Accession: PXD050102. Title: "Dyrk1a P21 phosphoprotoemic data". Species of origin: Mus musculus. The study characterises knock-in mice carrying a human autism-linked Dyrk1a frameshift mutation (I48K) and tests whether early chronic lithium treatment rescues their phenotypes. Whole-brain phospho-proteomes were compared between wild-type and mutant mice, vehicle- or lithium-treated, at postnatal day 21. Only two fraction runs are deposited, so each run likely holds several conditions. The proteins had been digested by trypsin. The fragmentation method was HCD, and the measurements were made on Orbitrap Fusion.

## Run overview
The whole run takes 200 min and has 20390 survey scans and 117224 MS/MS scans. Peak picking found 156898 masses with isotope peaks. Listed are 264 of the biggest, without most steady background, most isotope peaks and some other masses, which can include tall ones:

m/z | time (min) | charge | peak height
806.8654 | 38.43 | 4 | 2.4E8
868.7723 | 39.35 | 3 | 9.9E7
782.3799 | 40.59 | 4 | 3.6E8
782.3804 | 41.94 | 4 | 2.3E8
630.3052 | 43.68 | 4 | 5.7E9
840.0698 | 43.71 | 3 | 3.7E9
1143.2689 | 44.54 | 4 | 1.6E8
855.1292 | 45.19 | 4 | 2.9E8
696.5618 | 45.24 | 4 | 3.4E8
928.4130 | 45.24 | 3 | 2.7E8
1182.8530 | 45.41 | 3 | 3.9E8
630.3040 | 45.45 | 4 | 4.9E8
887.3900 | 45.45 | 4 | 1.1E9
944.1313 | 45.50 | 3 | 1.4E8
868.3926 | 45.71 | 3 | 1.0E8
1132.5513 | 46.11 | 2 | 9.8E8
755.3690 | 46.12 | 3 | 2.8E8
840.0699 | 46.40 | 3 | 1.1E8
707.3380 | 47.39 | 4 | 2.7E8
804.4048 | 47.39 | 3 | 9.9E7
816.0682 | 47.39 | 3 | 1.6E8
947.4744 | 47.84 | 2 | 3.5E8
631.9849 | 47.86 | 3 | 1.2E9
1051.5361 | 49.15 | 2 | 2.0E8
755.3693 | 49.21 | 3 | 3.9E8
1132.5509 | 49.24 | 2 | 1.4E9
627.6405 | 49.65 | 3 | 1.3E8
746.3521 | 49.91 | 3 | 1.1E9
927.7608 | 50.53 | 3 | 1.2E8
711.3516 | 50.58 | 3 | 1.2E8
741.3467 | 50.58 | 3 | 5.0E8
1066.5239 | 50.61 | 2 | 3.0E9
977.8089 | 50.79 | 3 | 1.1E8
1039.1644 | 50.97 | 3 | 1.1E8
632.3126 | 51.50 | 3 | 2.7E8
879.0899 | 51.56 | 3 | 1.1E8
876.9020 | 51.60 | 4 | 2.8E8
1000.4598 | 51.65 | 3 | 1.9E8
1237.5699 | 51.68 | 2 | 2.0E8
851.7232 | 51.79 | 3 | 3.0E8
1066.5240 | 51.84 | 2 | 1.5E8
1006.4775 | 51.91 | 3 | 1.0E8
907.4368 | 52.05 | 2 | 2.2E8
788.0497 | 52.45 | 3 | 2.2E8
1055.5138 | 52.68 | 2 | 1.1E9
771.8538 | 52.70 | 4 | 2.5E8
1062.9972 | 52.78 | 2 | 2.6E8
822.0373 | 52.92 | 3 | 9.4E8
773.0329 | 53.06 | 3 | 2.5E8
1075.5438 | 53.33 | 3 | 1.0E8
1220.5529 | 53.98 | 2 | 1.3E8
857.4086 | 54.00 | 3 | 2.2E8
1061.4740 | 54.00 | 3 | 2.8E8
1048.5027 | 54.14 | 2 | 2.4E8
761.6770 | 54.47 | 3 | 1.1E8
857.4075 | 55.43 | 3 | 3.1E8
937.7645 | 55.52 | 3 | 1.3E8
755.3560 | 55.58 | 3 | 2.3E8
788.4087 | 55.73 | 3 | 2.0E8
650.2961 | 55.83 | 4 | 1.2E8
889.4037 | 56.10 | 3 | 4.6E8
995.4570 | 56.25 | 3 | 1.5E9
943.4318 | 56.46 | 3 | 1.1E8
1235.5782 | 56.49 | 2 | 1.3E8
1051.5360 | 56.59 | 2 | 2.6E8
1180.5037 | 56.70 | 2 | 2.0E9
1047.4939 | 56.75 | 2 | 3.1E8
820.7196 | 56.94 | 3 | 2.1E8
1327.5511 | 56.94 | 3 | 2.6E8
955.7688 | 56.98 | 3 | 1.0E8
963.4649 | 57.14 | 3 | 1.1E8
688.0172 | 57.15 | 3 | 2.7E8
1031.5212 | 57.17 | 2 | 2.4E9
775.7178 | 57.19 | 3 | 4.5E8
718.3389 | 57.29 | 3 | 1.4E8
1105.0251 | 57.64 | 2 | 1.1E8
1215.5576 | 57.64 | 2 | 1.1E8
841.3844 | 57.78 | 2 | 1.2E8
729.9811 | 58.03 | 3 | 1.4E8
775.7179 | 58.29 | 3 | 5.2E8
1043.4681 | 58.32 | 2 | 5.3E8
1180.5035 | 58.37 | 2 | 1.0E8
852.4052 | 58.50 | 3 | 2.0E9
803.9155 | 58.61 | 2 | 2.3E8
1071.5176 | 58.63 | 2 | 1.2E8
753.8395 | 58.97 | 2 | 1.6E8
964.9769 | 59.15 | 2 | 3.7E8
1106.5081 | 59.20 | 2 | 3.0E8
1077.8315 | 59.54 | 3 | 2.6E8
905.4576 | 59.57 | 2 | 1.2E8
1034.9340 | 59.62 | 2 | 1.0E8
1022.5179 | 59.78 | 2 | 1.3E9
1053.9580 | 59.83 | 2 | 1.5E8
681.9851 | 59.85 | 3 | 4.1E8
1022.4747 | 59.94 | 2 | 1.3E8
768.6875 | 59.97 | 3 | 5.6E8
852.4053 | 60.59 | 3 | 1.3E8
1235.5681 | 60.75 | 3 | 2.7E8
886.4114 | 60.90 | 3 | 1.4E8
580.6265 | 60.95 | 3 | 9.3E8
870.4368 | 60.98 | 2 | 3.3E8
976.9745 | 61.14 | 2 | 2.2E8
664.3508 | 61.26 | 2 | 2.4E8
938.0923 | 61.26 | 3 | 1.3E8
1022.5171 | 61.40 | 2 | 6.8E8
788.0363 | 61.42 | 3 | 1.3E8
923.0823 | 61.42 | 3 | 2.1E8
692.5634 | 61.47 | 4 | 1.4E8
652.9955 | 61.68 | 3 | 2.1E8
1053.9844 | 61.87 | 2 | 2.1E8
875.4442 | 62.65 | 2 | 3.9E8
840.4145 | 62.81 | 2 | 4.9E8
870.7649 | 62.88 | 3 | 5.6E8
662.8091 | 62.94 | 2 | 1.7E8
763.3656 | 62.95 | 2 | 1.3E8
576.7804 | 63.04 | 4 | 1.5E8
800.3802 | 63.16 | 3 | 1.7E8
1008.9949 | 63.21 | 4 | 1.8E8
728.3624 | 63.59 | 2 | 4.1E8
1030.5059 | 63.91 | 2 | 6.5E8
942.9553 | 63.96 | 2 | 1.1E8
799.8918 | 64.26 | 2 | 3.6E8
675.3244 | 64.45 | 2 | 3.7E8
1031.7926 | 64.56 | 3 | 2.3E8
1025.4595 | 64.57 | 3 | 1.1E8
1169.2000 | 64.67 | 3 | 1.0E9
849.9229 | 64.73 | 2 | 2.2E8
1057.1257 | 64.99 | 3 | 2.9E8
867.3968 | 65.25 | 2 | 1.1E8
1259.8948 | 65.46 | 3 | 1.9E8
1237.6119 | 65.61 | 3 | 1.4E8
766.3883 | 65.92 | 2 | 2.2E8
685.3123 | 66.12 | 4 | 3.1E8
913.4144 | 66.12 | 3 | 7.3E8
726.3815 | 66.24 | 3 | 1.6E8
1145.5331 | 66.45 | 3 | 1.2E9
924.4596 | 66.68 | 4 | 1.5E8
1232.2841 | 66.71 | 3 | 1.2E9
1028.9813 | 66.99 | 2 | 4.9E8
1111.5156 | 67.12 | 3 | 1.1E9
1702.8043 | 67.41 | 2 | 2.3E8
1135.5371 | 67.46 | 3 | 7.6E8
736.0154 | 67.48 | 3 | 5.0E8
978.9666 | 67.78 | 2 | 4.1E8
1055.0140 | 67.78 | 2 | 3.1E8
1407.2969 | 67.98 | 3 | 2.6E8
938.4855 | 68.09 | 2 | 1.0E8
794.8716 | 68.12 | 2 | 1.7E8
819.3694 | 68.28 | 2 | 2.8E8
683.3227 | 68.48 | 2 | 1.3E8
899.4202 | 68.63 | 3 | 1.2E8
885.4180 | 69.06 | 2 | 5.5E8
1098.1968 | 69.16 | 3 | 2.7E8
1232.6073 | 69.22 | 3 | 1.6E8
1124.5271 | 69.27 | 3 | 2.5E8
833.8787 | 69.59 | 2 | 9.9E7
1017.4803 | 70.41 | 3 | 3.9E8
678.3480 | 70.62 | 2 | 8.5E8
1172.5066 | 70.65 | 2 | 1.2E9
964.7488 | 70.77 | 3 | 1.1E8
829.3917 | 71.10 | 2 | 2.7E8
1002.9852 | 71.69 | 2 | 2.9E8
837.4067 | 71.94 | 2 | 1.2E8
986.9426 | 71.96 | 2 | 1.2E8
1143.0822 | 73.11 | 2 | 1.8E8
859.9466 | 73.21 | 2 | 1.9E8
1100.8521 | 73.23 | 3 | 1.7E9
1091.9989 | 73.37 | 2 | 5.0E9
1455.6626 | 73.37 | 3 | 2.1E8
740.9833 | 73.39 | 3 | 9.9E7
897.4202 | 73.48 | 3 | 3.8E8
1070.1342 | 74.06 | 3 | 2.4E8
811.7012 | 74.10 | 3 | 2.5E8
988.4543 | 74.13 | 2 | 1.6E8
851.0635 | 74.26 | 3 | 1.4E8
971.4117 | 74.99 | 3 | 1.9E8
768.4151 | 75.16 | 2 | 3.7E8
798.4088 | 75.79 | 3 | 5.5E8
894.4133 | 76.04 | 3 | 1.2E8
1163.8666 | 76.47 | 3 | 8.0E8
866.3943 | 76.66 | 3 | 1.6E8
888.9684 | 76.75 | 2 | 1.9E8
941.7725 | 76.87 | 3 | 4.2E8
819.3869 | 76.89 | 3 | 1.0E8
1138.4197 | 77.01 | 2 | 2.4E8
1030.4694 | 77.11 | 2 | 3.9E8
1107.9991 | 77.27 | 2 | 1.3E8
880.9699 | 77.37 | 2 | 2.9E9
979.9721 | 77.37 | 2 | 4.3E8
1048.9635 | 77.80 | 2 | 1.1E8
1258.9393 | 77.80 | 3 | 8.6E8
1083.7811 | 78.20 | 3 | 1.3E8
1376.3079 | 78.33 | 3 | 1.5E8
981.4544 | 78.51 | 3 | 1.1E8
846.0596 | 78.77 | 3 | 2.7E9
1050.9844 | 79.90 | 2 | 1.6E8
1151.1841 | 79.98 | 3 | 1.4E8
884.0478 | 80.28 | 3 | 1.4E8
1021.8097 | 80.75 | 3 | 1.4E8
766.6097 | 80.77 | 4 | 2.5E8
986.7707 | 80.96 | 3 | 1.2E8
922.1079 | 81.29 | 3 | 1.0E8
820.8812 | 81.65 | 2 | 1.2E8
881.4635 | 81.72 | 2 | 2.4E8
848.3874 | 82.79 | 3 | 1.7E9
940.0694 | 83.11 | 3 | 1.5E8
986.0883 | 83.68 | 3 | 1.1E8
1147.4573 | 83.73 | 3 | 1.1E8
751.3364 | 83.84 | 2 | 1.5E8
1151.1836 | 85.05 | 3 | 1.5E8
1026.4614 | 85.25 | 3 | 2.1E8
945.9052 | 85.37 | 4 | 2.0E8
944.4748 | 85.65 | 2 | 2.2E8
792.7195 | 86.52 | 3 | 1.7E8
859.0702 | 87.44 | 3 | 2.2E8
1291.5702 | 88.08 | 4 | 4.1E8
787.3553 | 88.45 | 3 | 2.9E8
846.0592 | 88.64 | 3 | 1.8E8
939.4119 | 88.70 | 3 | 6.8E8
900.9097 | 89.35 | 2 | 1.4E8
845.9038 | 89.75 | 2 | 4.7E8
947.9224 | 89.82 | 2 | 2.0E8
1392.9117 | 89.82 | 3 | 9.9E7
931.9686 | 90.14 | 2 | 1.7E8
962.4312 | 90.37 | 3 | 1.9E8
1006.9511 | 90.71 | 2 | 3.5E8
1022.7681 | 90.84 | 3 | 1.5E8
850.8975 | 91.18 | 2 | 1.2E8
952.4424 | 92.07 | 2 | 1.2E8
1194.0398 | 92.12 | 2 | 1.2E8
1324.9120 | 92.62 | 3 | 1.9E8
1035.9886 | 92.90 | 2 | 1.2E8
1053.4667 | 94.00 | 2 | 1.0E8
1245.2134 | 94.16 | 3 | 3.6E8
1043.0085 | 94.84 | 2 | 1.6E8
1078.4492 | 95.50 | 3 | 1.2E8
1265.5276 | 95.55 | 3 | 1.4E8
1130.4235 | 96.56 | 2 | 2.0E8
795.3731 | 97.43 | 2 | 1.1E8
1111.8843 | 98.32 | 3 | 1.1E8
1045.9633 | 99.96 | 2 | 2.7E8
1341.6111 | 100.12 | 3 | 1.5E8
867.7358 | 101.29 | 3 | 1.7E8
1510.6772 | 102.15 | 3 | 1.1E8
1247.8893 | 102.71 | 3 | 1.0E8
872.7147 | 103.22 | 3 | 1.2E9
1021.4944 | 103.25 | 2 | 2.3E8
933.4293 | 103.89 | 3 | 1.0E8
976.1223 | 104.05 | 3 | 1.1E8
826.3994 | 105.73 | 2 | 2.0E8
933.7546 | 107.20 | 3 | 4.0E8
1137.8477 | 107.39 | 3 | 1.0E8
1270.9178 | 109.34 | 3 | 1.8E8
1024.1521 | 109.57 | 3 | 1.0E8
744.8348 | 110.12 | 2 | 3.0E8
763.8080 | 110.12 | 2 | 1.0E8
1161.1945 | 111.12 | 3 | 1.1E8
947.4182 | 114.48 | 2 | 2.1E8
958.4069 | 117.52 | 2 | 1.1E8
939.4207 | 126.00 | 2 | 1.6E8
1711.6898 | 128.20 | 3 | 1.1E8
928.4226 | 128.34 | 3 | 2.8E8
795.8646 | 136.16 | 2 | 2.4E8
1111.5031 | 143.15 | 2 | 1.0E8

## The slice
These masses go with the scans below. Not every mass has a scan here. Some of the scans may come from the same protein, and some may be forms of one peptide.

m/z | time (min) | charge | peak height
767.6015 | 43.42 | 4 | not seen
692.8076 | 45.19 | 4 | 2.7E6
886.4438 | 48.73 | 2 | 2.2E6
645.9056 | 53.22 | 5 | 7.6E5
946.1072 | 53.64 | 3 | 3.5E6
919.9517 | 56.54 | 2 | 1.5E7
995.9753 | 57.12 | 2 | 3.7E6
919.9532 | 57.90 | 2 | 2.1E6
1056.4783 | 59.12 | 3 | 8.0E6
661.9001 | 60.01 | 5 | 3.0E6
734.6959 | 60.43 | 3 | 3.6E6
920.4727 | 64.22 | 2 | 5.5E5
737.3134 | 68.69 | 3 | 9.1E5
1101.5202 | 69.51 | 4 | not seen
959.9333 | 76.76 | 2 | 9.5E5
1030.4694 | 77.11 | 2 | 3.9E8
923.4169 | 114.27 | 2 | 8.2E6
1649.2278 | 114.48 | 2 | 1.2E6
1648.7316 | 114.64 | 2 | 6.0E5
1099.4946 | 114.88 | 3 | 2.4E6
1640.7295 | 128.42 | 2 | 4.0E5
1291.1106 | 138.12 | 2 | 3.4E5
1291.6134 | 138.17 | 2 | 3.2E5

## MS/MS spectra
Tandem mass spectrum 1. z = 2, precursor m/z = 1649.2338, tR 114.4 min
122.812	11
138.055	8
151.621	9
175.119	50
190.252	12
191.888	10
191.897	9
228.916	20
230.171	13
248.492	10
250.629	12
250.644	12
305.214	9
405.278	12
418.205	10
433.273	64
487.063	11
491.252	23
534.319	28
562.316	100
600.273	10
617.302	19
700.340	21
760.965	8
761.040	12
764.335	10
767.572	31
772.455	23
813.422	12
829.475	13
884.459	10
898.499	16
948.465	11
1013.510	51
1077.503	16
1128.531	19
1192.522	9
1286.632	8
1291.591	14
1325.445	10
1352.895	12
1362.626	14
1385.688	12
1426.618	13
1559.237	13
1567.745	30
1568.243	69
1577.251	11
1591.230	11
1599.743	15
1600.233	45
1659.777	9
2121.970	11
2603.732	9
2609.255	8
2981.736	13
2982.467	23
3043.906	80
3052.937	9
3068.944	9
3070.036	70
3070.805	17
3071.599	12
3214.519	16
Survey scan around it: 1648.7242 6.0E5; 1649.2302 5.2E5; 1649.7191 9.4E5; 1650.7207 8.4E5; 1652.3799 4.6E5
Best hit: [TMTpro]-QEPLGS[Phospho]DSEGVNC[Carbamidomethyl]LAYDEAIM[Oxidation]AQQDR via the M+1 peak (probable); [TMTpro]-QEPLGSDS[Phospho]EGVNC[Carbamidomethyl]LAYDEAIM[Oxidation]AQQDR via the M+1 peak (outside chance)
Same sequence; the site is what is uncertain.
From: Ubiquitin thioesterase OTUB1 (Otub1, Q7TQI3)
Annotation, assuming the first:
mz,ion
175.12,y1
418.21,y3
617.30,y5
764.34,y6
948.47,y8
1077.50,y9
1192.52,y10
1426.62,y12
433.27,b1
562.32,b2
772.46,b4
829.48,b5
600.27,y5-17
700.34,y6-64
813.42,y7-64
884.46,y8-64
1128.53,y10-64
1291.59,y11-64
1362.63,y12-64
898.50,b6-98
1286.63,b10-98
1385.69,b11-98
1659.78,b13-98
2121.97,b17-98
405.28,a1
534.32,a2
1599.74,p-98^2+
305.21,intact tag
1600.23,p-98^2+ 13C

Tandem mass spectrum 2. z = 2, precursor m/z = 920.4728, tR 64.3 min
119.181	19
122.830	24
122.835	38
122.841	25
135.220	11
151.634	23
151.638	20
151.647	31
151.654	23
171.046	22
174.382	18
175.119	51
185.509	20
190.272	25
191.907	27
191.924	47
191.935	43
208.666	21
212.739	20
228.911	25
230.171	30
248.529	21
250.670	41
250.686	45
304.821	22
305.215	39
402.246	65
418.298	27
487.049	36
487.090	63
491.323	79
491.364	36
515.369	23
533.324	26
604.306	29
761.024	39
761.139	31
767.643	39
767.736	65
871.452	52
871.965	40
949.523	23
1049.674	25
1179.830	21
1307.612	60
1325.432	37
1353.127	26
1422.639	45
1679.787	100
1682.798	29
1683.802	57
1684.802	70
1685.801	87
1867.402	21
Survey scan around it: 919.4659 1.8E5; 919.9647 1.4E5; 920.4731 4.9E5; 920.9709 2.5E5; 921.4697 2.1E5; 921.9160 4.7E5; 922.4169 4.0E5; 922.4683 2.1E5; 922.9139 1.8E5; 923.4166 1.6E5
Best hit: [TMTpro]-IDESSLTGESDQVR (probable)
From: Plasma membrane calcium-transporting ATPase 2 (Atp2b2, Q9R0K7)
Annotation:
mz,ion
175.12,y1
402.25,y3
604.31,y5
1307.61,y12
1422.64,y13
418.30,b1
533.32,b2
949.52,b6
305.22,intact tag

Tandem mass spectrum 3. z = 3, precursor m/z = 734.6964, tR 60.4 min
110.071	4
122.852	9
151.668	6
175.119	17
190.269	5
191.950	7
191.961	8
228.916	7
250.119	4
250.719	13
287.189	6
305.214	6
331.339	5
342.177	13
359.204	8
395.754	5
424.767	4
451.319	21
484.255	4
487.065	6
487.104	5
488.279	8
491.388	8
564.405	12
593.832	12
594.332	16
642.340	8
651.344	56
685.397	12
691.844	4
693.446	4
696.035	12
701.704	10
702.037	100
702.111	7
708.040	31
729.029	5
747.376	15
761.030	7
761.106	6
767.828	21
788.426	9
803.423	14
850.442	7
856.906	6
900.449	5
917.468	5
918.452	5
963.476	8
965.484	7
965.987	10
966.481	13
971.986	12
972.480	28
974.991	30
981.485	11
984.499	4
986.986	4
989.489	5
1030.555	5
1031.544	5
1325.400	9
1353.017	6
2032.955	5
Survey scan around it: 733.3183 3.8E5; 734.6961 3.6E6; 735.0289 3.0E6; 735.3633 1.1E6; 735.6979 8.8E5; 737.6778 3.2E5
Best hit: [TMTpro]-NS[Phospho]LSDDRLETQSLPSR (favoured); [TMTpro]-NSLS[Phospho]DDRLETQSLPSR (outside chance)
Same sequence; the site is what is uncertain.
From: Tyrosine-protein phosphatase non-receptor type 4 (Ptpn4, Q9WU22)
Annotation, assuming the first:
mz,ion
175.12,y1
359.20,y3
788.43,y7
917.47,y8
1030.56,y9
593.83,y10^2+
651.34,y11^2+
342.18,y3-17
900.45,y8-17
642.34,y11-18^2+
488.28,b2-98
803.42,b5-98
918.45,b6-98
702.04,p-98^3+
305.21,intact tag
594.33,y10^2+ 13C

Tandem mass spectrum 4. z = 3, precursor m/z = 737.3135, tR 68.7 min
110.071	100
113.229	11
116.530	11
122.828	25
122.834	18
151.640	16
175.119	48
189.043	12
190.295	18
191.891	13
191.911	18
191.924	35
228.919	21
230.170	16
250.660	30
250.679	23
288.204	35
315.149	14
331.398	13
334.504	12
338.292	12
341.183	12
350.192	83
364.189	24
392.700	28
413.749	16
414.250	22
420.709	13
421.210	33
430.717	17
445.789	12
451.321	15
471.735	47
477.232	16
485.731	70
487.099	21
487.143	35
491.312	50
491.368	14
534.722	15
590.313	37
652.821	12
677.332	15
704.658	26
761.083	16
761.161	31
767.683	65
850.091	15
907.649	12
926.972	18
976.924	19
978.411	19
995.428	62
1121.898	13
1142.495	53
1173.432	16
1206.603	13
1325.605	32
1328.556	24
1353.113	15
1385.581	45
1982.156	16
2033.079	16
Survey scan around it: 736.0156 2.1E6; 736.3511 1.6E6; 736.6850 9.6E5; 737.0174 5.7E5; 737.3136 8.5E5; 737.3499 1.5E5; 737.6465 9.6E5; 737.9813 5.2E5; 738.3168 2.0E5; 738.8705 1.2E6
Best hit: [TMTpro]-ES[Phospho]SHGGEFGC[Carbamidomethyl]TMEELR (favoured); [TMTpro]-ESS[Phospho]HGGEFGC[Carbamidomethyl]TMEELR (outside chance)
Same sequence; the site is what is uncertain.
From: Plasma membrane calcium-transporting ATPase 2 (Atp2b2, Q9R0K7)
Annotation, assuming the first:
mz,ion
175.12,y1
288.20,y2
677.33,y5
995.43,y8
1142.50,y9
1328.56,y11
1385.58,y12
534.72,b7^2+
978.41,y8-17
590.31,b3-98
364.19,b4-98^2+
392.70,b5-98^2+
421.21,b6-98^2+
485.73,b7-98^2+
704.66,p-98^3+
110.07,imm. H

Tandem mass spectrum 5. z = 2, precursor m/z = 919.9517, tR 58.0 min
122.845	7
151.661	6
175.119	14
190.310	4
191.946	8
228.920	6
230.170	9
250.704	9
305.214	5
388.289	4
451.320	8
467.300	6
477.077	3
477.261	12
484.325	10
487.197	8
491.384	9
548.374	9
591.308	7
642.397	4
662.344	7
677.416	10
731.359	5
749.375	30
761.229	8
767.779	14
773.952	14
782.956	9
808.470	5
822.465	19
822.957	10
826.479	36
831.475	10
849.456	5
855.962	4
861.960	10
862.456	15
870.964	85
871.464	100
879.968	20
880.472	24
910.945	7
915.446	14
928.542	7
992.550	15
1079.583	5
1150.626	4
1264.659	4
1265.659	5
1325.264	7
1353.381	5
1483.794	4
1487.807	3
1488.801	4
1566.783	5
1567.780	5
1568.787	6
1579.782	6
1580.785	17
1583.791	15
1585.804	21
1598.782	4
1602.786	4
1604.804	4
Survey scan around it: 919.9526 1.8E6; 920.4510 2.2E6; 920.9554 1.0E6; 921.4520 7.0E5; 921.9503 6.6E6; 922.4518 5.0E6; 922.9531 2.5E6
Best hit: [TMTpro]-GDNASPS[Phospho]PSGTPLVR (secure)
From: Superkiller complex protein 2 (Skic2, Q6NZR5)
Annotation:
mz,ion
175.12,y1
484.33,y4
642.40,y6
826.48,y8
477.26,b2
591.31,b3
662.34,b4
749.38,b5
467.30,y4-17
808.47,y8-18
992.55,y10-98
1079.58,y11-98
1150.63,y12-98
1264.66,y13-98
731.36,b5-18
915.45,b7-98
870.96,p-98^2+
910.95,p-18^2+
305.21,intact tag
871.46,p-98^2+ 13C
1265.66,y13-98 13C

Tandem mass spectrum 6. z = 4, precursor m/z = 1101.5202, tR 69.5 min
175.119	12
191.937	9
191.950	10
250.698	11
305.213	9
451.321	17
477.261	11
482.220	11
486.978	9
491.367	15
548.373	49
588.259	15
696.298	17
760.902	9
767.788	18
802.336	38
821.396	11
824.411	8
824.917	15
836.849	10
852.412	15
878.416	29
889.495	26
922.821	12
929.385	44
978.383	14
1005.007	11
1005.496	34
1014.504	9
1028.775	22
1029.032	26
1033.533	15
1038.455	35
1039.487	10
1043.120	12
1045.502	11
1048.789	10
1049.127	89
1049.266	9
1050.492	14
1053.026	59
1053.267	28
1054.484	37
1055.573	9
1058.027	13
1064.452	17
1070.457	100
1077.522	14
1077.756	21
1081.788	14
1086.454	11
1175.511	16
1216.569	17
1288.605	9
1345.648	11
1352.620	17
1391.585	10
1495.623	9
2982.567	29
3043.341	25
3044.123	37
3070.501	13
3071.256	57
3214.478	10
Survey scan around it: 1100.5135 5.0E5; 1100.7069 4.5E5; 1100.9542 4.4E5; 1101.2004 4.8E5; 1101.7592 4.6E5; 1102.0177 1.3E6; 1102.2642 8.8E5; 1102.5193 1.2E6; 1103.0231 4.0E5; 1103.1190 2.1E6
Best hit: no peptide assigned

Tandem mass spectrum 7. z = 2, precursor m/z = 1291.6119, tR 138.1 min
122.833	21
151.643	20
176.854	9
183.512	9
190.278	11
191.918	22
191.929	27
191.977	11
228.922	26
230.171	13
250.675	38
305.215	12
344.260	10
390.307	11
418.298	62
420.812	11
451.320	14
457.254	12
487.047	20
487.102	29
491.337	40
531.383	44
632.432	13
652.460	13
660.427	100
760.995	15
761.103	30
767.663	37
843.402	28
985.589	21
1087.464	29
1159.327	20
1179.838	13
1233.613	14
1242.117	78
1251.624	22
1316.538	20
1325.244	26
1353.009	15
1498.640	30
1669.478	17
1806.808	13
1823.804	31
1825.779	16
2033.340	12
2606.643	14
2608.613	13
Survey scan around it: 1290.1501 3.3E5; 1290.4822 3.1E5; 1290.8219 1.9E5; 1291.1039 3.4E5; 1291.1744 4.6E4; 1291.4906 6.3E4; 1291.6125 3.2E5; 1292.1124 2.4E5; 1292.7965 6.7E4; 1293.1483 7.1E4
Best hit: [TMTpro]-LLEPLDLS[Phospho]GGDEDEGEAAGGPR via the M+1 peak (probable)
From: Superkiller complex protein 2 (Skic2, Q6NZR5)
Annotation:
mz,ion
457.25,y5
843.40,y9
1087.46,y11
1316.54,y14
418.30,b1
531.38,b2
660.43,b3
985.59,b6
1498.64,y16-98
1823.80,y19-98
390.31,a1
632.43,a3
1242.12,p-98^2+
305.22,intact tag

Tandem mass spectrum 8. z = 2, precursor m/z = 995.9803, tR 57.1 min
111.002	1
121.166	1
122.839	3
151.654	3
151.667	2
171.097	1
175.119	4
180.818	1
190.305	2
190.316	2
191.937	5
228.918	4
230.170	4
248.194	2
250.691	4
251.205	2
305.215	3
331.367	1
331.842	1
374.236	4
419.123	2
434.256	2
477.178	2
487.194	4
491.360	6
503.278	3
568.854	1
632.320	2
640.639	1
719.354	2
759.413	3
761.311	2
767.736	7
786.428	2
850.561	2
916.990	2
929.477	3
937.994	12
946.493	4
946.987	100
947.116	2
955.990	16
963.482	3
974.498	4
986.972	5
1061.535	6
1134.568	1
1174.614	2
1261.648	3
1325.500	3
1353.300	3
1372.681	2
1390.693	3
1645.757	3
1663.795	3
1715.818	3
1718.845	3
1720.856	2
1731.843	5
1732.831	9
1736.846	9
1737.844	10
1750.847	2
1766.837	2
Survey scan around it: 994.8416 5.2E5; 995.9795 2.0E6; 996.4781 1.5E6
Best hit: [TMTpro]-S[Phospho]EESLSSQASGAGLQR (probable)
From: Rho GTPase-activating protein 33 (Arhgap33, Q80YF9)
Annotation:
mz,ion
175.12,y1
759.41,y8
974.50,y10
1061.54,y11
1174.61,y12
1261.65,y13
1390.69,y14
1372.68,y14-18
503.28,b2-98
632.32,b3-98
719.35,b4-98
1134.57,b8-98
1718.85,b15-98
946.99,p-98^2+
986.97,p-18^2+
305.22,intact tag

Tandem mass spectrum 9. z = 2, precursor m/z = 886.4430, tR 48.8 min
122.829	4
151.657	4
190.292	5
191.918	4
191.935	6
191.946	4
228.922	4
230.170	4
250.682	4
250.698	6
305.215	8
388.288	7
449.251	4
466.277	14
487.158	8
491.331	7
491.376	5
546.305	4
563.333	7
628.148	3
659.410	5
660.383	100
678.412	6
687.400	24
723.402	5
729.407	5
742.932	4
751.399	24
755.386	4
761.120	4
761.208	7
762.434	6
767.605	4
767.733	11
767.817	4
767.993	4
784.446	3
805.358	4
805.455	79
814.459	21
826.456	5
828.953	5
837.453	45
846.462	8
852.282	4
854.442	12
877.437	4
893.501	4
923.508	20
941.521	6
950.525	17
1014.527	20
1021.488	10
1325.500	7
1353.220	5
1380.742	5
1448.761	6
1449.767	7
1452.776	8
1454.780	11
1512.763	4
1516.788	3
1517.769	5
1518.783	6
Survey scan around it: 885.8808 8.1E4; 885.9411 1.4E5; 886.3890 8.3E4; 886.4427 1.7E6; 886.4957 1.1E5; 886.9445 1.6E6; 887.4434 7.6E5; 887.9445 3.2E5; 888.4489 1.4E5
Best hit: [Acetyl]-M[Oxidation]EK[TMTpro]PPS[Phospho]PPPPPR (secure)
From: Thioredoxin reductase 3 (Txnrd3, Q99MD6)
Annotation:
mz,ion
466.28,y4
563.33,y5
660.38,y6
1021.49,y9
751.40,b3
449.25,y4-17
546.31,y5-17
729.41,y7-98
826.46,y8-98
923.51,y9-98
678.41,y10-98^2+
742.93,y11-98^2+
687.40,b3-64
1014.53,b6-98
723.40,a3
837.45,p-98^2+
854.44,p-64^2+
877.44,p-18^2+
659.41,int. EK[TMTpro]P
305.22,intact tag

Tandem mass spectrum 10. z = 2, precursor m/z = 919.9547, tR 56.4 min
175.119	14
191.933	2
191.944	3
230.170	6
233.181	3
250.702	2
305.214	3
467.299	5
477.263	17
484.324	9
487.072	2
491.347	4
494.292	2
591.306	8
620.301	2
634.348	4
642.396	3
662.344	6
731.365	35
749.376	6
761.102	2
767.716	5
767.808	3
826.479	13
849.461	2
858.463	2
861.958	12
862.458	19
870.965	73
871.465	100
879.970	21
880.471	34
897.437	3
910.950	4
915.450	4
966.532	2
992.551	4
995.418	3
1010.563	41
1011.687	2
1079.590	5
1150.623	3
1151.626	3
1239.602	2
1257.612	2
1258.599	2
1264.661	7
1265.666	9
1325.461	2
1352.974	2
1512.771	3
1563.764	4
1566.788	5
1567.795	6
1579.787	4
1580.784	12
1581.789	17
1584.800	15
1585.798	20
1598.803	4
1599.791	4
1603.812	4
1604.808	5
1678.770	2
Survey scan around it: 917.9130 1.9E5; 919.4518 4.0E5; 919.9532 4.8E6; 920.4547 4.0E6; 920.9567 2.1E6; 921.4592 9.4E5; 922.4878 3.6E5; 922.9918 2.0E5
The same precursor as scan 5, but 2 min earlier. A modification may sit on another residue here, which would move the fragments between the two sites. Recurring here: scan 5's b2, b3, b4, y1, y4, y6 and y8.
Best hit: [TMTpro]-GDNAS[Phospho]PSPSGTPLVR (probable)
From: Superkiller complex protein 2 (Skic2, Q6NZR5)
Annotation:
mz,ion
175.12,y1
484.32,y4
642.40,y6
826.48,y8
1010.56,y10
477.26,b2
591.31,b3
662.34,b4
467.30,y4-17
992.55,y10-18
1079.59,y11-98
1150.62,y12-98
1264.66,y13-98
731.37,b5-98
915.45,b7-98
995.42,b7-18
1257.61,b11-98
634.35,a4
870.97,p-98^2+
910.95,p-18^2+
305.21,intact tag
871.47,p-98^2+ 13C
1151.63,y12-98 13C
1265.67,y13-98 13C

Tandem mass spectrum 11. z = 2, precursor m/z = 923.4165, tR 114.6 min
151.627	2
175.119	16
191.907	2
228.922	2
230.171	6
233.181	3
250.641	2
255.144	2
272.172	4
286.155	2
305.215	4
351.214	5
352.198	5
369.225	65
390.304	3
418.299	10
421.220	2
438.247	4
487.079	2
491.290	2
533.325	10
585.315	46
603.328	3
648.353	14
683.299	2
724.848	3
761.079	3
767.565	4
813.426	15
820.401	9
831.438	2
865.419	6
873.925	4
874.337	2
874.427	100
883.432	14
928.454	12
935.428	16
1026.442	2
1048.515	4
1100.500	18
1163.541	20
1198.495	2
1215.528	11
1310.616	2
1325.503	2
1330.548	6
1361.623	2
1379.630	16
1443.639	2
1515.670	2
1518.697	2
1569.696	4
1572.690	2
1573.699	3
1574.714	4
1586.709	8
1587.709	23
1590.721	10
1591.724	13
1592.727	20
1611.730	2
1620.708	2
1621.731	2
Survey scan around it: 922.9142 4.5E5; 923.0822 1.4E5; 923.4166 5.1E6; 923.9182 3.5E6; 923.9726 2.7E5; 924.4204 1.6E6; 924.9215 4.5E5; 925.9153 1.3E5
Best hit: [TMTpro]-LDDGDDLDFS[Phospho]PPR (secure)
From: Rho GTPase-activating protein 33 (Arhgap33, Q80YF9)
Annotation:
mz,ion
175.12,y1
272.17,y2
369.23,y3
683.30,y5
418.30,b1
533.33,b2
648.35,b3
820.40,b5
935.43,b6
1048.52,b7
1163.54,b8
1310.62,b9
255.14,y2-17
351.21,y3-18
352.20,y3-17
438.25,y4-98
585.32,y5-98
813.43,y7-98
928.45,y8-98
1100.50,y10-98
1215.53,y11-98
1330.55,y12-98
1379.63,b10-98
390.30,a1
874.43,p-98^2+
305.22,intact tag

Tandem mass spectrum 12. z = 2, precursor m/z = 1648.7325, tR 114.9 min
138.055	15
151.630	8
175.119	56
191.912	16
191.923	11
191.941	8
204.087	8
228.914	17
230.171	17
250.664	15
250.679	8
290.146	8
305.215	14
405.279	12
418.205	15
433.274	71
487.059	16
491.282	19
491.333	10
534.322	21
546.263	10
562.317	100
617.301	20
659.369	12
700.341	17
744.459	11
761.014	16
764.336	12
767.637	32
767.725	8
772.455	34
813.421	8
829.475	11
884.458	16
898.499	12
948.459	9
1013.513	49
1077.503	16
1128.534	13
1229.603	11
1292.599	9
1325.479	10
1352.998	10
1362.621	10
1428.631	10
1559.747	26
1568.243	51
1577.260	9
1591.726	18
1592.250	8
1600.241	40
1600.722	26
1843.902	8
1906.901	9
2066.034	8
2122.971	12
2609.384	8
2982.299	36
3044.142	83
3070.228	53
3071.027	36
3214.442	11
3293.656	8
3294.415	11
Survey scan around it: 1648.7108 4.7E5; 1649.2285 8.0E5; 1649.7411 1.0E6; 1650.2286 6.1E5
Best hit: [TMTpro]-QEPLGS[Phospho]DSEGVNC[Carbamidomethyl]LAYDEAIM[Oxidation]AQQDR (probable); [TMTpro]-QEPLGSDS[Phospho]EGVNC[Carbamidomethyl]LAYDEAIM[Oxidation]AQQDR (outside chance)
Same sequence; the site is what is uncertain.
From: Ubiquitin thioesterase OTUB1 (Otub1, Q7TQI3)
Annotation, assuming the first:
mz,ion
175.12,y1
290.15,y2
418.21,y3
546.26,y4
617.30,y5
764.34,y6
948.46,y8
1077.50,y9
433.27,b1
562.32,b2
659.37,b3
772.46,b4
829.48,b5
700.34,y6-64
813.42,y7-64
884.46,y8-64
1128.53,y10-64
898.50,b6-98
1229.60,b9-98
405.28,a1
534.32,a2
744.46,a4
305.22,intact tag

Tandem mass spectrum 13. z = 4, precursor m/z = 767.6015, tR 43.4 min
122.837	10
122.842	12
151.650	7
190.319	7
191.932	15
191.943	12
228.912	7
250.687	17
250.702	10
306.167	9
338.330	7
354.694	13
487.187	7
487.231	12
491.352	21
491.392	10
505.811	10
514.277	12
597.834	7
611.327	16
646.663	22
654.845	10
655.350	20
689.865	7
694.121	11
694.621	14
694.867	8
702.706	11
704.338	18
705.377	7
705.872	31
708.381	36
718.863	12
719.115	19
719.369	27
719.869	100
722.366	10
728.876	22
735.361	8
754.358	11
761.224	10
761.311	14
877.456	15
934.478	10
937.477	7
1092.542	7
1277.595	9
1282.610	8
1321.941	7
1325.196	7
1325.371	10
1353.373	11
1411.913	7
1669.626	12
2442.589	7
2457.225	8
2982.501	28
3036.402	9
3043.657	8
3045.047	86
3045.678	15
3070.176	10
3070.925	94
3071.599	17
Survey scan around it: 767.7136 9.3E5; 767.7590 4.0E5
Best hit: [TMTpro]-RDST[Phospho]EAPK[TMTpro]PES[Phospho]S[Phospho]PEPPPGQGR (outside chance); [TMTpro]-RDS[Phospho]TEAPK[TMTpro]PES[Phospho]S[Phospho]PEPPPGQGR (outside chance); [TMTpro]-RDS[Phospho]T[Phospho]EAPK[TMTpro]PESS[Phospho]PEPPPGQGR (outside chance)
Same sequence; the site is what is uncertain.
From: Integrator complex subunit 1 (Ints1, Q6P4S8), if the peptide is right
Annotation, assuming the first:
mz,ion
514.28,y5
611.33,y6
306.17,y6^2+
708.38,y7
354.69,y7^2+
934.48,y9

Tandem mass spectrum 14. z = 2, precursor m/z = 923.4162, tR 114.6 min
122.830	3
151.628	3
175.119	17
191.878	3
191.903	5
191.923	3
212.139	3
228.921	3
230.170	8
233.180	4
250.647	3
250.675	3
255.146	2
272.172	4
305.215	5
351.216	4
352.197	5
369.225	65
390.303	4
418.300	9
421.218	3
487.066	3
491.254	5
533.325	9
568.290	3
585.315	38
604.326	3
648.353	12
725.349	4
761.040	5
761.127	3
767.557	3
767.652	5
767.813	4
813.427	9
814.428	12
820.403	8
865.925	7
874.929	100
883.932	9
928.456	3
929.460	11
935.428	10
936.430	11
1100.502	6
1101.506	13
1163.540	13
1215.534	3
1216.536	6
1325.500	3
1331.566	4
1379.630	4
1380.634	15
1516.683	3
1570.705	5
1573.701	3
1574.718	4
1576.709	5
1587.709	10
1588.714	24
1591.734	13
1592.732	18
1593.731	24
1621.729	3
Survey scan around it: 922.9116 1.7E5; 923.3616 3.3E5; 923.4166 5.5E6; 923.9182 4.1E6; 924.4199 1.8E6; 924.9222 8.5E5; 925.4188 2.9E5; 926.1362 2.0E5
The same precursor as scan 11 and at about the same time. The peaks in common include that scan's b2, b3, b5, b6, b8, y1, y2 and y3.
Best hit: [TMTpro]-LDDGDDLDFS[Phospho]PPR (secure)
From: Rho GTPase-activating protein 33 (Arhgap33, Q80YF9)
Annotation:
mz,ion
175.12,y1
272.17,y2
369.23,y3
418.30,b1
533.33,b2
648.35,b3
820.40,b5
935.43,b6
1163.54,b8
255.15,y2-17
351.22,y3-18
352.20,y3-17
585.32,y5-98
813.43,y7-98
928.46,y8-98
1100.50,y10-98
1215.53,y11-98
1379.63,b10-98
390.30,a1
305.22,intact tag
936.43,b6 13C

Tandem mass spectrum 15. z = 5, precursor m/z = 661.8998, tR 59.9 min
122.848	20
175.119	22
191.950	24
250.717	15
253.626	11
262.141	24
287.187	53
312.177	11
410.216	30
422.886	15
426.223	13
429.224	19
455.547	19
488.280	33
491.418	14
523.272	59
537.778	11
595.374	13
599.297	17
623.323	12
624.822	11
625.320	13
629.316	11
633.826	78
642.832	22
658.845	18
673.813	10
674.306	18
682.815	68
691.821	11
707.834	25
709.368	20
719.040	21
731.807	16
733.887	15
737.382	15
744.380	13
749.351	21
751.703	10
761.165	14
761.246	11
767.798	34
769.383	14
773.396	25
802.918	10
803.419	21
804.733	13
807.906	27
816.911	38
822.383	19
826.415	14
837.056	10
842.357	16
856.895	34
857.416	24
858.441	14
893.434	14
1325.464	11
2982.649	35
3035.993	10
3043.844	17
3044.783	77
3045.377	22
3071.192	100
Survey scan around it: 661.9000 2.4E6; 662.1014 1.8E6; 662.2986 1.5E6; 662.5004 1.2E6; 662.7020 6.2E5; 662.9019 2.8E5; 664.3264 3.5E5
Best hit: [TMTpro]-NS[Phospho]LSDDRLETQSLPSRS[Phospho]PPGT[Phospho]PNHR (outside chance); [TMTpro]-NS[Phospho]LSDDRLETQS[Phospho]LPSRSPPGT[Phospho]PNHR (outside chance); [TMTpro]-NS[Phospho]LSDDRLETQSLPS[Phospho]RSPPGT[Phospho]PNHR (outside chance); [TMTpro]-NSLS[Phospho]DDRLETQSLPSRS[Phospho]PPGT[Phospho]PNHR (outside chance)
Same sequence; the site is what is uncertain.
From: Tyrosine-protein phosphatase non-receptor type 4 (Ptpn4, Q9WU22), if the peptide is right
Annotation, assuming the first:
mz,ion
175.12,y1
312.18,y2
426.22,y3
523.27,y4
262.14,y4^2+
731.81,y12^2+
674.31,y17^3+
707.83,b9^2+
822.38,b11^2+
253.63,y4-17^2+
429.22,y8-98^2+
682.82,y12-98^2+
488.28,b2-98
803.42,b5-98
537.78,b7-98^2+
658.85,b9-98^2+
709.37,b10-98^2+
749.35,b10-18^2+
773.40,b11-98^2+
816.91,b12-98^2+
856.90,b12-18^2+

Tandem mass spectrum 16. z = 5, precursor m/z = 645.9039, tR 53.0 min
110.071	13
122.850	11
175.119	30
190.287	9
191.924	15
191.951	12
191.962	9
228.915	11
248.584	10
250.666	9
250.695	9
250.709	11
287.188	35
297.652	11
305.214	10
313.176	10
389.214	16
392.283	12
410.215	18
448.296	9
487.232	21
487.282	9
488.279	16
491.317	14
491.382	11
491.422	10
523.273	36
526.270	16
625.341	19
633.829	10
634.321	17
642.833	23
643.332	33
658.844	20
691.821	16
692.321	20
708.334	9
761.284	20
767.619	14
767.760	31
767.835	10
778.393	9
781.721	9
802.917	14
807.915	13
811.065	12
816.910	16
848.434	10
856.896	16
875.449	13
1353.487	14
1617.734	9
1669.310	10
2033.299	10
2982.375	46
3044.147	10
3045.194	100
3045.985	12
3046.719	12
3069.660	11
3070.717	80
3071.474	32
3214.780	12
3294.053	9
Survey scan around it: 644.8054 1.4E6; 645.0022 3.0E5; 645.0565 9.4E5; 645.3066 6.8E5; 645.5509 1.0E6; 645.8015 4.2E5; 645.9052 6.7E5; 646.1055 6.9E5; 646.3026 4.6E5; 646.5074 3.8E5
Best hit: [TMTpro]-NS[Phospho]LSDDRLETQSLPSRS[Phospho]PPGTPNHR (uncertain); [TMTpro]-NSLS[Phospho]DDRLETQSLPSRS[Phospho]PPGTPNHR (outside chance); [TMTpro]-NS[Phospho]LSDDRLETQSLPS[Phospho]RSPPGTPNHR (outside chance)
Same sequence; the site is what is uncertain.
From: Tyrosine-protein phosphatase non-receptor type 4 (Ptpn4, Q9WU22)
Annotation, assuming the first:
mz,ion
175.12,y1
523.27,y4
778.39,y7
875.45,y8
691.82,y12^2+
642.83,y12-98^2+
488.28,b2-98
658.84,b9-98^2+
816.91,b12-98^2+
856.90,b12-18^2+
110.07,imm. H
305.21,intact tag
643.33,y12-98^2+ 13C
692.32,y12^2+ 13C

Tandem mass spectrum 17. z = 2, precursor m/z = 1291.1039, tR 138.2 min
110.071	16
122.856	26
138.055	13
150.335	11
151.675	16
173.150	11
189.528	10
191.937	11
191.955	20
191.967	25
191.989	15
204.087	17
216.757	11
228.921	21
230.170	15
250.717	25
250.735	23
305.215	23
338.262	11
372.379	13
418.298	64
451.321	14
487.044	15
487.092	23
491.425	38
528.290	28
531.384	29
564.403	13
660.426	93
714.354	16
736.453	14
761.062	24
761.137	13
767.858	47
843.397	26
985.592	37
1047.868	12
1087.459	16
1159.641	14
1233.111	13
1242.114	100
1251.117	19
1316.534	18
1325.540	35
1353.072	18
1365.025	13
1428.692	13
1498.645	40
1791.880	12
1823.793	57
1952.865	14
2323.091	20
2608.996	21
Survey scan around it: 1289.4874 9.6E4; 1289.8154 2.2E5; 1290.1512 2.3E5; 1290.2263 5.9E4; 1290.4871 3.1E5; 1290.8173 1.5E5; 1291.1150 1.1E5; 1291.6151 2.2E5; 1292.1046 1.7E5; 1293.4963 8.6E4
Best hit: [TMTpro]-LLEPLDLS[Phospho]GGDEDEGEAAGGPR (probable)
From: Superkiller complex protein 2 (Skic2, Q6NZR5)
Annotation:
mz,ion
528.29,y6
714.35,y8
843.40,y9
1087.46,y11
1316.53,y14
418.30,b1
531.38,b2
660.43,b3
985.59,b6
1498.65,y16-98
1823.79,y19-98
1952.87,y20-98
1242.11,p-98^2+
305.22,intact tag

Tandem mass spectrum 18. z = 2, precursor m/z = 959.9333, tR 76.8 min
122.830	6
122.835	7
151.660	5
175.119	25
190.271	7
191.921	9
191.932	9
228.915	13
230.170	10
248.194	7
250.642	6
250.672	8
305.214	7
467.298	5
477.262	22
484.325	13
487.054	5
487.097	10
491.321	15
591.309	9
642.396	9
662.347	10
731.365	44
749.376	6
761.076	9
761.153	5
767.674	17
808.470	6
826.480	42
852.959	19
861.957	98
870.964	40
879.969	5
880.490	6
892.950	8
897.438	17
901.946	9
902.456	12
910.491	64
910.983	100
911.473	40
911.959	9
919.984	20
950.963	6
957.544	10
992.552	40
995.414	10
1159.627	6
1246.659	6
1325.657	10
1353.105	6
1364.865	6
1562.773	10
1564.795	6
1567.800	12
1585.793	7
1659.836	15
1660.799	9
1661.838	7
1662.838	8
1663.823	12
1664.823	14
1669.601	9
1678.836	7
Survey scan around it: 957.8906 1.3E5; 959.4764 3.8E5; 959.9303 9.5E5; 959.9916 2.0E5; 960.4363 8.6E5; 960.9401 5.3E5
Compared with scan 10, this peptide measures about 79.96 Da heavier. Recurring here: that scan's b2, b3, b4, y1, y4, y6 and y8.
Best hit: [TMTpro]-GDNAS[Phospho]PS[Phospho]PSGTPLVR (secure)
From: Superkiller complex protein 2 (Skic2, Q6NZR5)
Annotation:
mz,ion
175.12,y1
484.33,y4
642.40,y6
826.48,y8
477.26,b2
591.31,b3
662.35,b4
467.30,y4-17
808.47,y8-18
992.55,y10-98
731.37,b5-98
995.41,b7-98
305.21,intact tag

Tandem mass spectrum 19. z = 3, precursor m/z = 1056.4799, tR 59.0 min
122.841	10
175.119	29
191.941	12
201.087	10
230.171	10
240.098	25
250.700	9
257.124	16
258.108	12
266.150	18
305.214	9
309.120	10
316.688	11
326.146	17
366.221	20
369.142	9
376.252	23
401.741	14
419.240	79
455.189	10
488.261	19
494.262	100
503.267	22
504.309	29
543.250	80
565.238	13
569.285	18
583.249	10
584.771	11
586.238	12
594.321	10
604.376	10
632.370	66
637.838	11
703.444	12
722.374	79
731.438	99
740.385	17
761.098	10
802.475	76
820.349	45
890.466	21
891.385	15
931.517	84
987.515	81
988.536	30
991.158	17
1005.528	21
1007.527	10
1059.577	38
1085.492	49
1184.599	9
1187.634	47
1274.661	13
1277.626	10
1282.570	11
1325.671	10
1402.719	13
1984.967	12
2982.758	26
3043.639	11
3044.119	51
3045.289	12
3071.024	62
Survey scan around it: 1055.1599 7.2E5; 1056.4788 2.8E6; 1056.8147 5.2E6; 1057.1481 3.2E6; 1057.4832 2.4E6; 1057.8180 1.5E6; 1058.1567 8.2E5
Best hit: [TMTpro]-AQQVAEQQSQQEQGGT[Phospho]PPAPHS[Phospho]PFR (secure)
From: Rho GTPase-activating protein 33 (Arhgap33, Q80YF9)
Annotation:
mz,ion
175.12,y1
419.24,y3
586.24,y4
820.35,y6
891.39,y7
1085.49,y9
543.25,y9^2+
376.25,b1
504.31,b2
632.37,b3
731.44,b4
802.48,b5
931.52,b6
1059.58,b7
1187.63,b8
1274.66,b9
1402.72,b10
488.26,y4-98
722.37,y6-98
890.47,y8-98
987.52,y9-98
494.26,y9-98^2+
584.77,y10-98^2+
1282.57,y12-98
1984.97,b16-98
604.38,a3
703.44,a4
201.09,int. AE
240.10,int. EQ-18
257.12,int. QQ
258.11,int. EQ
266.15,int. PPA
305.21,intact tag

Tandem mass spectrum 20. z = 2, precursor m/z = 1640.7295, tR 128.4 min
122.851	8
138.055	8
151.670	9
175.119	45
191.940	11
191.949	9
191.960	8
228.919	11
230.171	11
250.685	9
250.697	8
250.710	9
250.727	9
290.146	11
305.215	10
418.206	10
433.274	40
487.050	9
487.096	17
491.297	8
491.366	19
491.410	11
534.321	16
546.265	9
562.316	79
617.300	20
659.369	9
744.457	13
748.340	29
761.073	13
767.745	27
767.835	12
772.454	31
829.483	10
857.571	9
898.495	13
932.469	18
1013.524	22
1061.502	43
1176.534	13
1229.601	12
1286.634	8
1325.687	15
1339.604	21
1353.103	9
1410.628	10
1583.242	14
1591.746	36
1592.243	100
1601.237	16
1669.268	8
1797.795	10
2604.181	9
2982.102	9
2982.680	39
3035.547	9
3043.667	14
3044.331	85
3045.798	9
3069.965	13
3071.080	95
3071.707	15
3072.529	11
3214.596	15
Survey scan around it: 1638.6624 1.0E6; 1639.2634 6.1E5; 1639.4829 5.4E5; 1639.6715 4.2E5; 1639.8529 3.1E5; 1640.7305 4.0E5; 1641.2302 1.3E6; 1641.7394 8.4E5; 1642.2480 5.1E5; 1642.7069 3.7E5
Relative to scan 12, the neutral mass is about 16.01 Da lighter. Shared peaks include that scan's b3, b4, b5, y1, y2, y3, y4 and y5. Moved by the same mass: scan 12's y6 to 748.34, y8 to 932.47, y9 to 1061.50.
Best hit: [TMTpro]-QEPLGS[Phospho]DSEGVNC[Carbamidomethyl]LAYDEAIMAQQDR (probable); [TMTpro]-QEPLGSDS[Phospho]EGVNC[Carbamidomethyl]LAYDEAIMAQQDR (outside chance)
Same sequence; the site is what is uncertain.
From: Ubiquitin thioesterase OTUB1 (Otub1, Q7TQI3)
Annotation, assuming the first:
mz,ion
175.12,y1
290.15,y2
418.21,y3
546.27,y4
617.30,y5
748.34,y6
932.47,y8
1061.50,y9
1176.53,y10
1339.60,y11
1410.63,y12
1797.80,y15
433.27,b1
562.32,b2
659.37,b3
772.45,b4
829.48,b5
898.50,b6-98
1013.52,b7-98
1229.60,b9-98
1286.63,b10-98
534.32,a2
744.46,a4
1591.75,p-98^2+
305.22,intact tag
1592.24,p-98^2+ 13C

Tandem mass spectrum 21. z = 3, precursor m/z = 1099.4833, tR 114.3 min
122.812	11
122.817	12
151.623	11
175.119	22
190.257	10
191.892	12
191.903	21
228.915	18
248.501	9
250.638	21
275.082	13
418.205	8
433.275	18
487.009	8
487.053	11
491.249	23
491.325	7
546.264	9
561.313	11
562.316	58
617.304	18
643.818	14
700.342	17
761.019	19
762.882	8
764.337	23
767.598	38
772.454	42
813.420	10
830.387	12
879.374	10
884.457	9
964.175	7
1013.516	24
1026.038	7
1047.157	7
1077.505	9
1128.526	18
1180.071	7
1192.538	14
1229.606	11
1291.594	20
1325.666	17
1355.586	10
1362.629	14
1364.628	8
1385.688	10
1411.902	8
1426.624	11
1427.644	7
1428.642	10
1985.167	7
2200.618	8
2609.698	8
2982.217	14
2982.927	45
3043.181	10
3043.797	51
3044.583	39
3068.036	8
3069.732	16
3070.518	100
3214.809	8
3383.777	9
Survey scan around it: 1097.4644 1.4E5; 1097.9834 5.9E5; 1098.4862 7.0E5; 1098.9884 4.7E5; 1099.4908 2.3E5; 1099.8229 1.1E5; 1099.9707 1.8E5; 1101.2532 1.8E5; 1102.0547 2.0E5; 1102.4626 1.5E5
The same neutral mass as scan 12, in a different charge state. Shared peaks include that scan's b2, b4, y1, y3, y4, y5, y6 and y9.
Best hit: [TMTpro]-QEPLGS[Phospho]DSEGVNC[Carbamidomethyl]LAYDEAIM[Oxidation]AQQDR (favoured); [TMTpro]-QEPLGSDS[Phospho]EGVNC[Carbamidomethyl]LAYDEAIM[Oxidation]AQQDR (outside chance)
Same sequence; the site is what is uncertain.
From: Ubiquitin thioesterase OTUB1 (Otub1, Q7TQI3)
Annotation, assuming the first:
mz,ion
175.12,y1
418.21,y3
546.26,y4
617.30,y5
764.34,y6
1077.51,y9
1192.54,y10
1355.59,y11
1426.62,y12
433.28,b1
562.32,b2
772.45,b4
700.34,y6-64
813.42,y7-64
884.46,y8-64
1128.53,y10-64
1291.59,y11-64
1362.63,y12-64
1013.52,b7-98
1229.61,b9-98
1385.69,b11-98

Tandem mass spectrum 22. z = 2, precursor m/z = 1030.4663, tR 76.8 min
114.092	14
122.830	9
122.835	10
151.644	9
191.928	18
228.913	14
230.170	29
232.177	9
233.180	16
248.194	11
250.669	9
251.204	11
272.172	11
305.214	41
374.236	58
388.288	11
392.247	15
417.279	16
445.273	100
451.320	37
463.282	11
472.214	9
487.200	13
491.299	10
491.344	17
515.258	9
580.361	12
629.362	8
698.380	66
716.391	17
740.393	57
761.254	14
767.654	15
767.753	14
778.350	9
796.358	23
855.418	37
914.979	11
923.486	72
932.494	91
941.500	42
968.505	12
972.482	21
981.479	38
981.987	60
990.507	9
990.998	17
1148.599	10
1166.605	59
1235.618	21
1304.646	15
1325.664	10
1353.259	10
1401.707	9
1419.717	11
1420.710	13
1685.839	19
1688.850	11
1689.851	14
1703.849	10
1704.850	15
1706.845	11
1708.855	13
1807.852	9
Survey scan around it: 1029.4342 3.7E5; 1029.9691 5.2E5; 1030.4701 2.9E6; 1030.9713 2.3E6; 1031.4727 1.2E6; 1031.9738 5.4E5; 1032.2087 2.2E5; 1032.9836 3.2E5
Best hit: [TMTpro]-S[Phospho]APSS[Phospho]PTLDC[Carbamidomethyl]EK[TMTpro] (favoured); [TMTpro]-SAPS[Phospho]S[Phospho]PTLDC[Carbamidomethyl]EK[TMTpro] (outside chance)
Same sequence; the site is what is uncertain.
From: Nuclear distribution protein nudE-like 1 (Ndel1, Q9ERR1)
Annotation, assuming the first:
mz,ion
451.32,y1
580.36,y2
740.39,y3
855.42,y4
968.51,y5
1166.61,y7
472.21,b1
1148.60,y7-18
1235.62,y8-98
1419.72,y10-98
445.27,b2-98
629.36,b4-98
796.36,b5-98
515.26,a2
981.48,p-98^2+
305.21,intact tag
981.99,p-98^2+ 13C
1420.71,y10-98 13C

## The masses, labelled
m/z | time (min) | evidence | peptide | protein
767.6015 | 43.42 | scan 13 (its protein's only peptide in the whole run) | [TMTpro]-RDST[Phospho]EAPK[TMTpro]PES[Phospho]S[Phospho]PEPPPGQGR (only a guess) | Ints1, if the peptide is right (rests on one peptide)
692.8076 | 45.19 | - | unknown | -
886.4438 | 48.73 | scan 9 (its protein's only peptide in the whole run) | [Acetyl]-M[Oxidation]EK[TMTpro]PPS[Phospho]PPPPPR | Txnrd3 (rests on one peptide)
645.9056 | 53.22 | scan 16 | [TMTpro]-NS[Phospho]LSDDRLETQSLPSRS[Phospho]PPGTPNHR (site uncertain) | Ptpn4
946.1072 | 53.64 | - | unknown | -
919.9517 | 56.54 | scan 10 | [TMTpro]-GDNAS[Phospho]PSPSGTPLVR | Skic2
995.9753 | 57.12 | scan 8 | [TMTpro]-S[Phospho]EESLSSQASGAGLQR | Arhgap33
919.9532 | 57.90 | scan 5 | [TMTpro]-GDNASPS[Phospho]PSGTPLVR | Skic2
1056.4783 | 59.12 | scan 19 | [TMTpro]-AQQVAEQQSQQEQGGT[Phospho]PPAPHS[Phospho]PFR | Arhgap33
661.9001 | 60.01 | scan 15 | [TMTpro]-NS[Phospho]LSDDRLETQSLPSRS[Phospho]PPGT[Phospho]PNHR (only a guess) | Ptpn4, if the peptide is right
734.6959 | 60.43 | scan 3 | [TMTpro]-NS[Phospho]LSDDRLETQSLPSR (site uncertain) | Ptpn4
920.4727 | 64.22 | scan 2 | [TMTpro]-IDESSLTGESDQVR | Atp2b2
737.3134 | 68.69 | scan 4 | [TMTpro]-ES[Phospho]SHGGEFGC[Carbamidomethyl]TMEELR (site uncertain) | Atp2b2
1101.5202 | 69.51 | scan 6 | unknown | -
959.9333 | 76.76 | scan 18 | [TMTpro]-GDNAS[Phospho]PS[Phospho]PSGTPLVR | Skic2
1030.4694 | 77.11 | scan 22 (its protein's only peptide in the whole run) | [TMTpro]-S[Phospho]APSS[Phospho]PTLDC[Carbamidomethyl]EK[TMTpro] (site uncertain) | Ndel1 (rests on one peptide)
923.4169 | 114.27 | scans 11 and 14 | [TMTpro]-LDDGDDLDFS[Phospho]PPR | Arhgap33
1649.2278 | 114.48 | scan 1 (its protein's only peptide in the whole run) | [TMTpro]-QEPLGS[Phospho]DSEGVNC[Carbamidomethyl]LAYDEAIM[Oxidation]AQQDR via the M+1 peak (site uncertain) | Otub1 (rests on one peptide)
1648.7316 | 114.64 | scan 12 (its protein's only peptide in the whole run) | [TMTpro]-QEPLGS[Phospho]DSEGVNC[Carbamidomethyl]LAYDEAIM[Oxidation]AQQDR (site uncertain) | Otub1 (rests on one peptide)
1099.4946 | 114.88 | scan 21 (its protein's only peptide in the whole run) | [TMTpro]-QEPLGS[Phospho]DSEGVNC[Carbamidomethyl]LAYDEAIM[Oxidation]AQQDR (site uncertain) | Otub1 (rests on one peptide)
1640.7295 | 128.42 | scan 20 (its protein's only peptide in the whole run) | [TMTpro]-QEPLGS[Phospho]DSEGVNC[Carbamidomethyl]LAYDEAIMAQQDR (site uncertain) | Otub1 (rests on one peptide)
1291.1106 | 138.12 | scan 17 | [TMTpro]-LLEPLDLS[Phospho]GGDEDEGEAAGGPR | Skic2
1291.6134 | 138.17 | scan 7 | [TMTpro]-LLEPLDLS[Phospho]GGDEDEGEAAGGPR via the M+1 peak | Skic2

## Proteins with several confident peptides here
- Scans 2 and 4: 2 peptides of Plasma membrane calcium-transporting ATPase 2 (Atp2b2, Q9R0K7). These scans cover residues 17-32 and 236-249 of its 1198 residues.
- Scans 3 and 16: 2 peptides of Tyrosine-protein phosphatase non-receptor type 4 (Ptpn4, Q9WU22). These scans cover residues 376-400 of its 926 residues. Scan 15 may belong here too.
- Scans 5, 7, 10, 17 and 18: 2 peptides of Superkiller complex protein 2 (Skic2, Q6NZR5). These scans cover residues 214-250 of its 1244 residues.
- Scans 8, 11, 14 and 19: 3 peptides of Rho GTPase-activating protein 33 (Arhgap33, Q80YF9). These scans cover residues 660-675, 740-752 and 928-952 of its 1305 residues.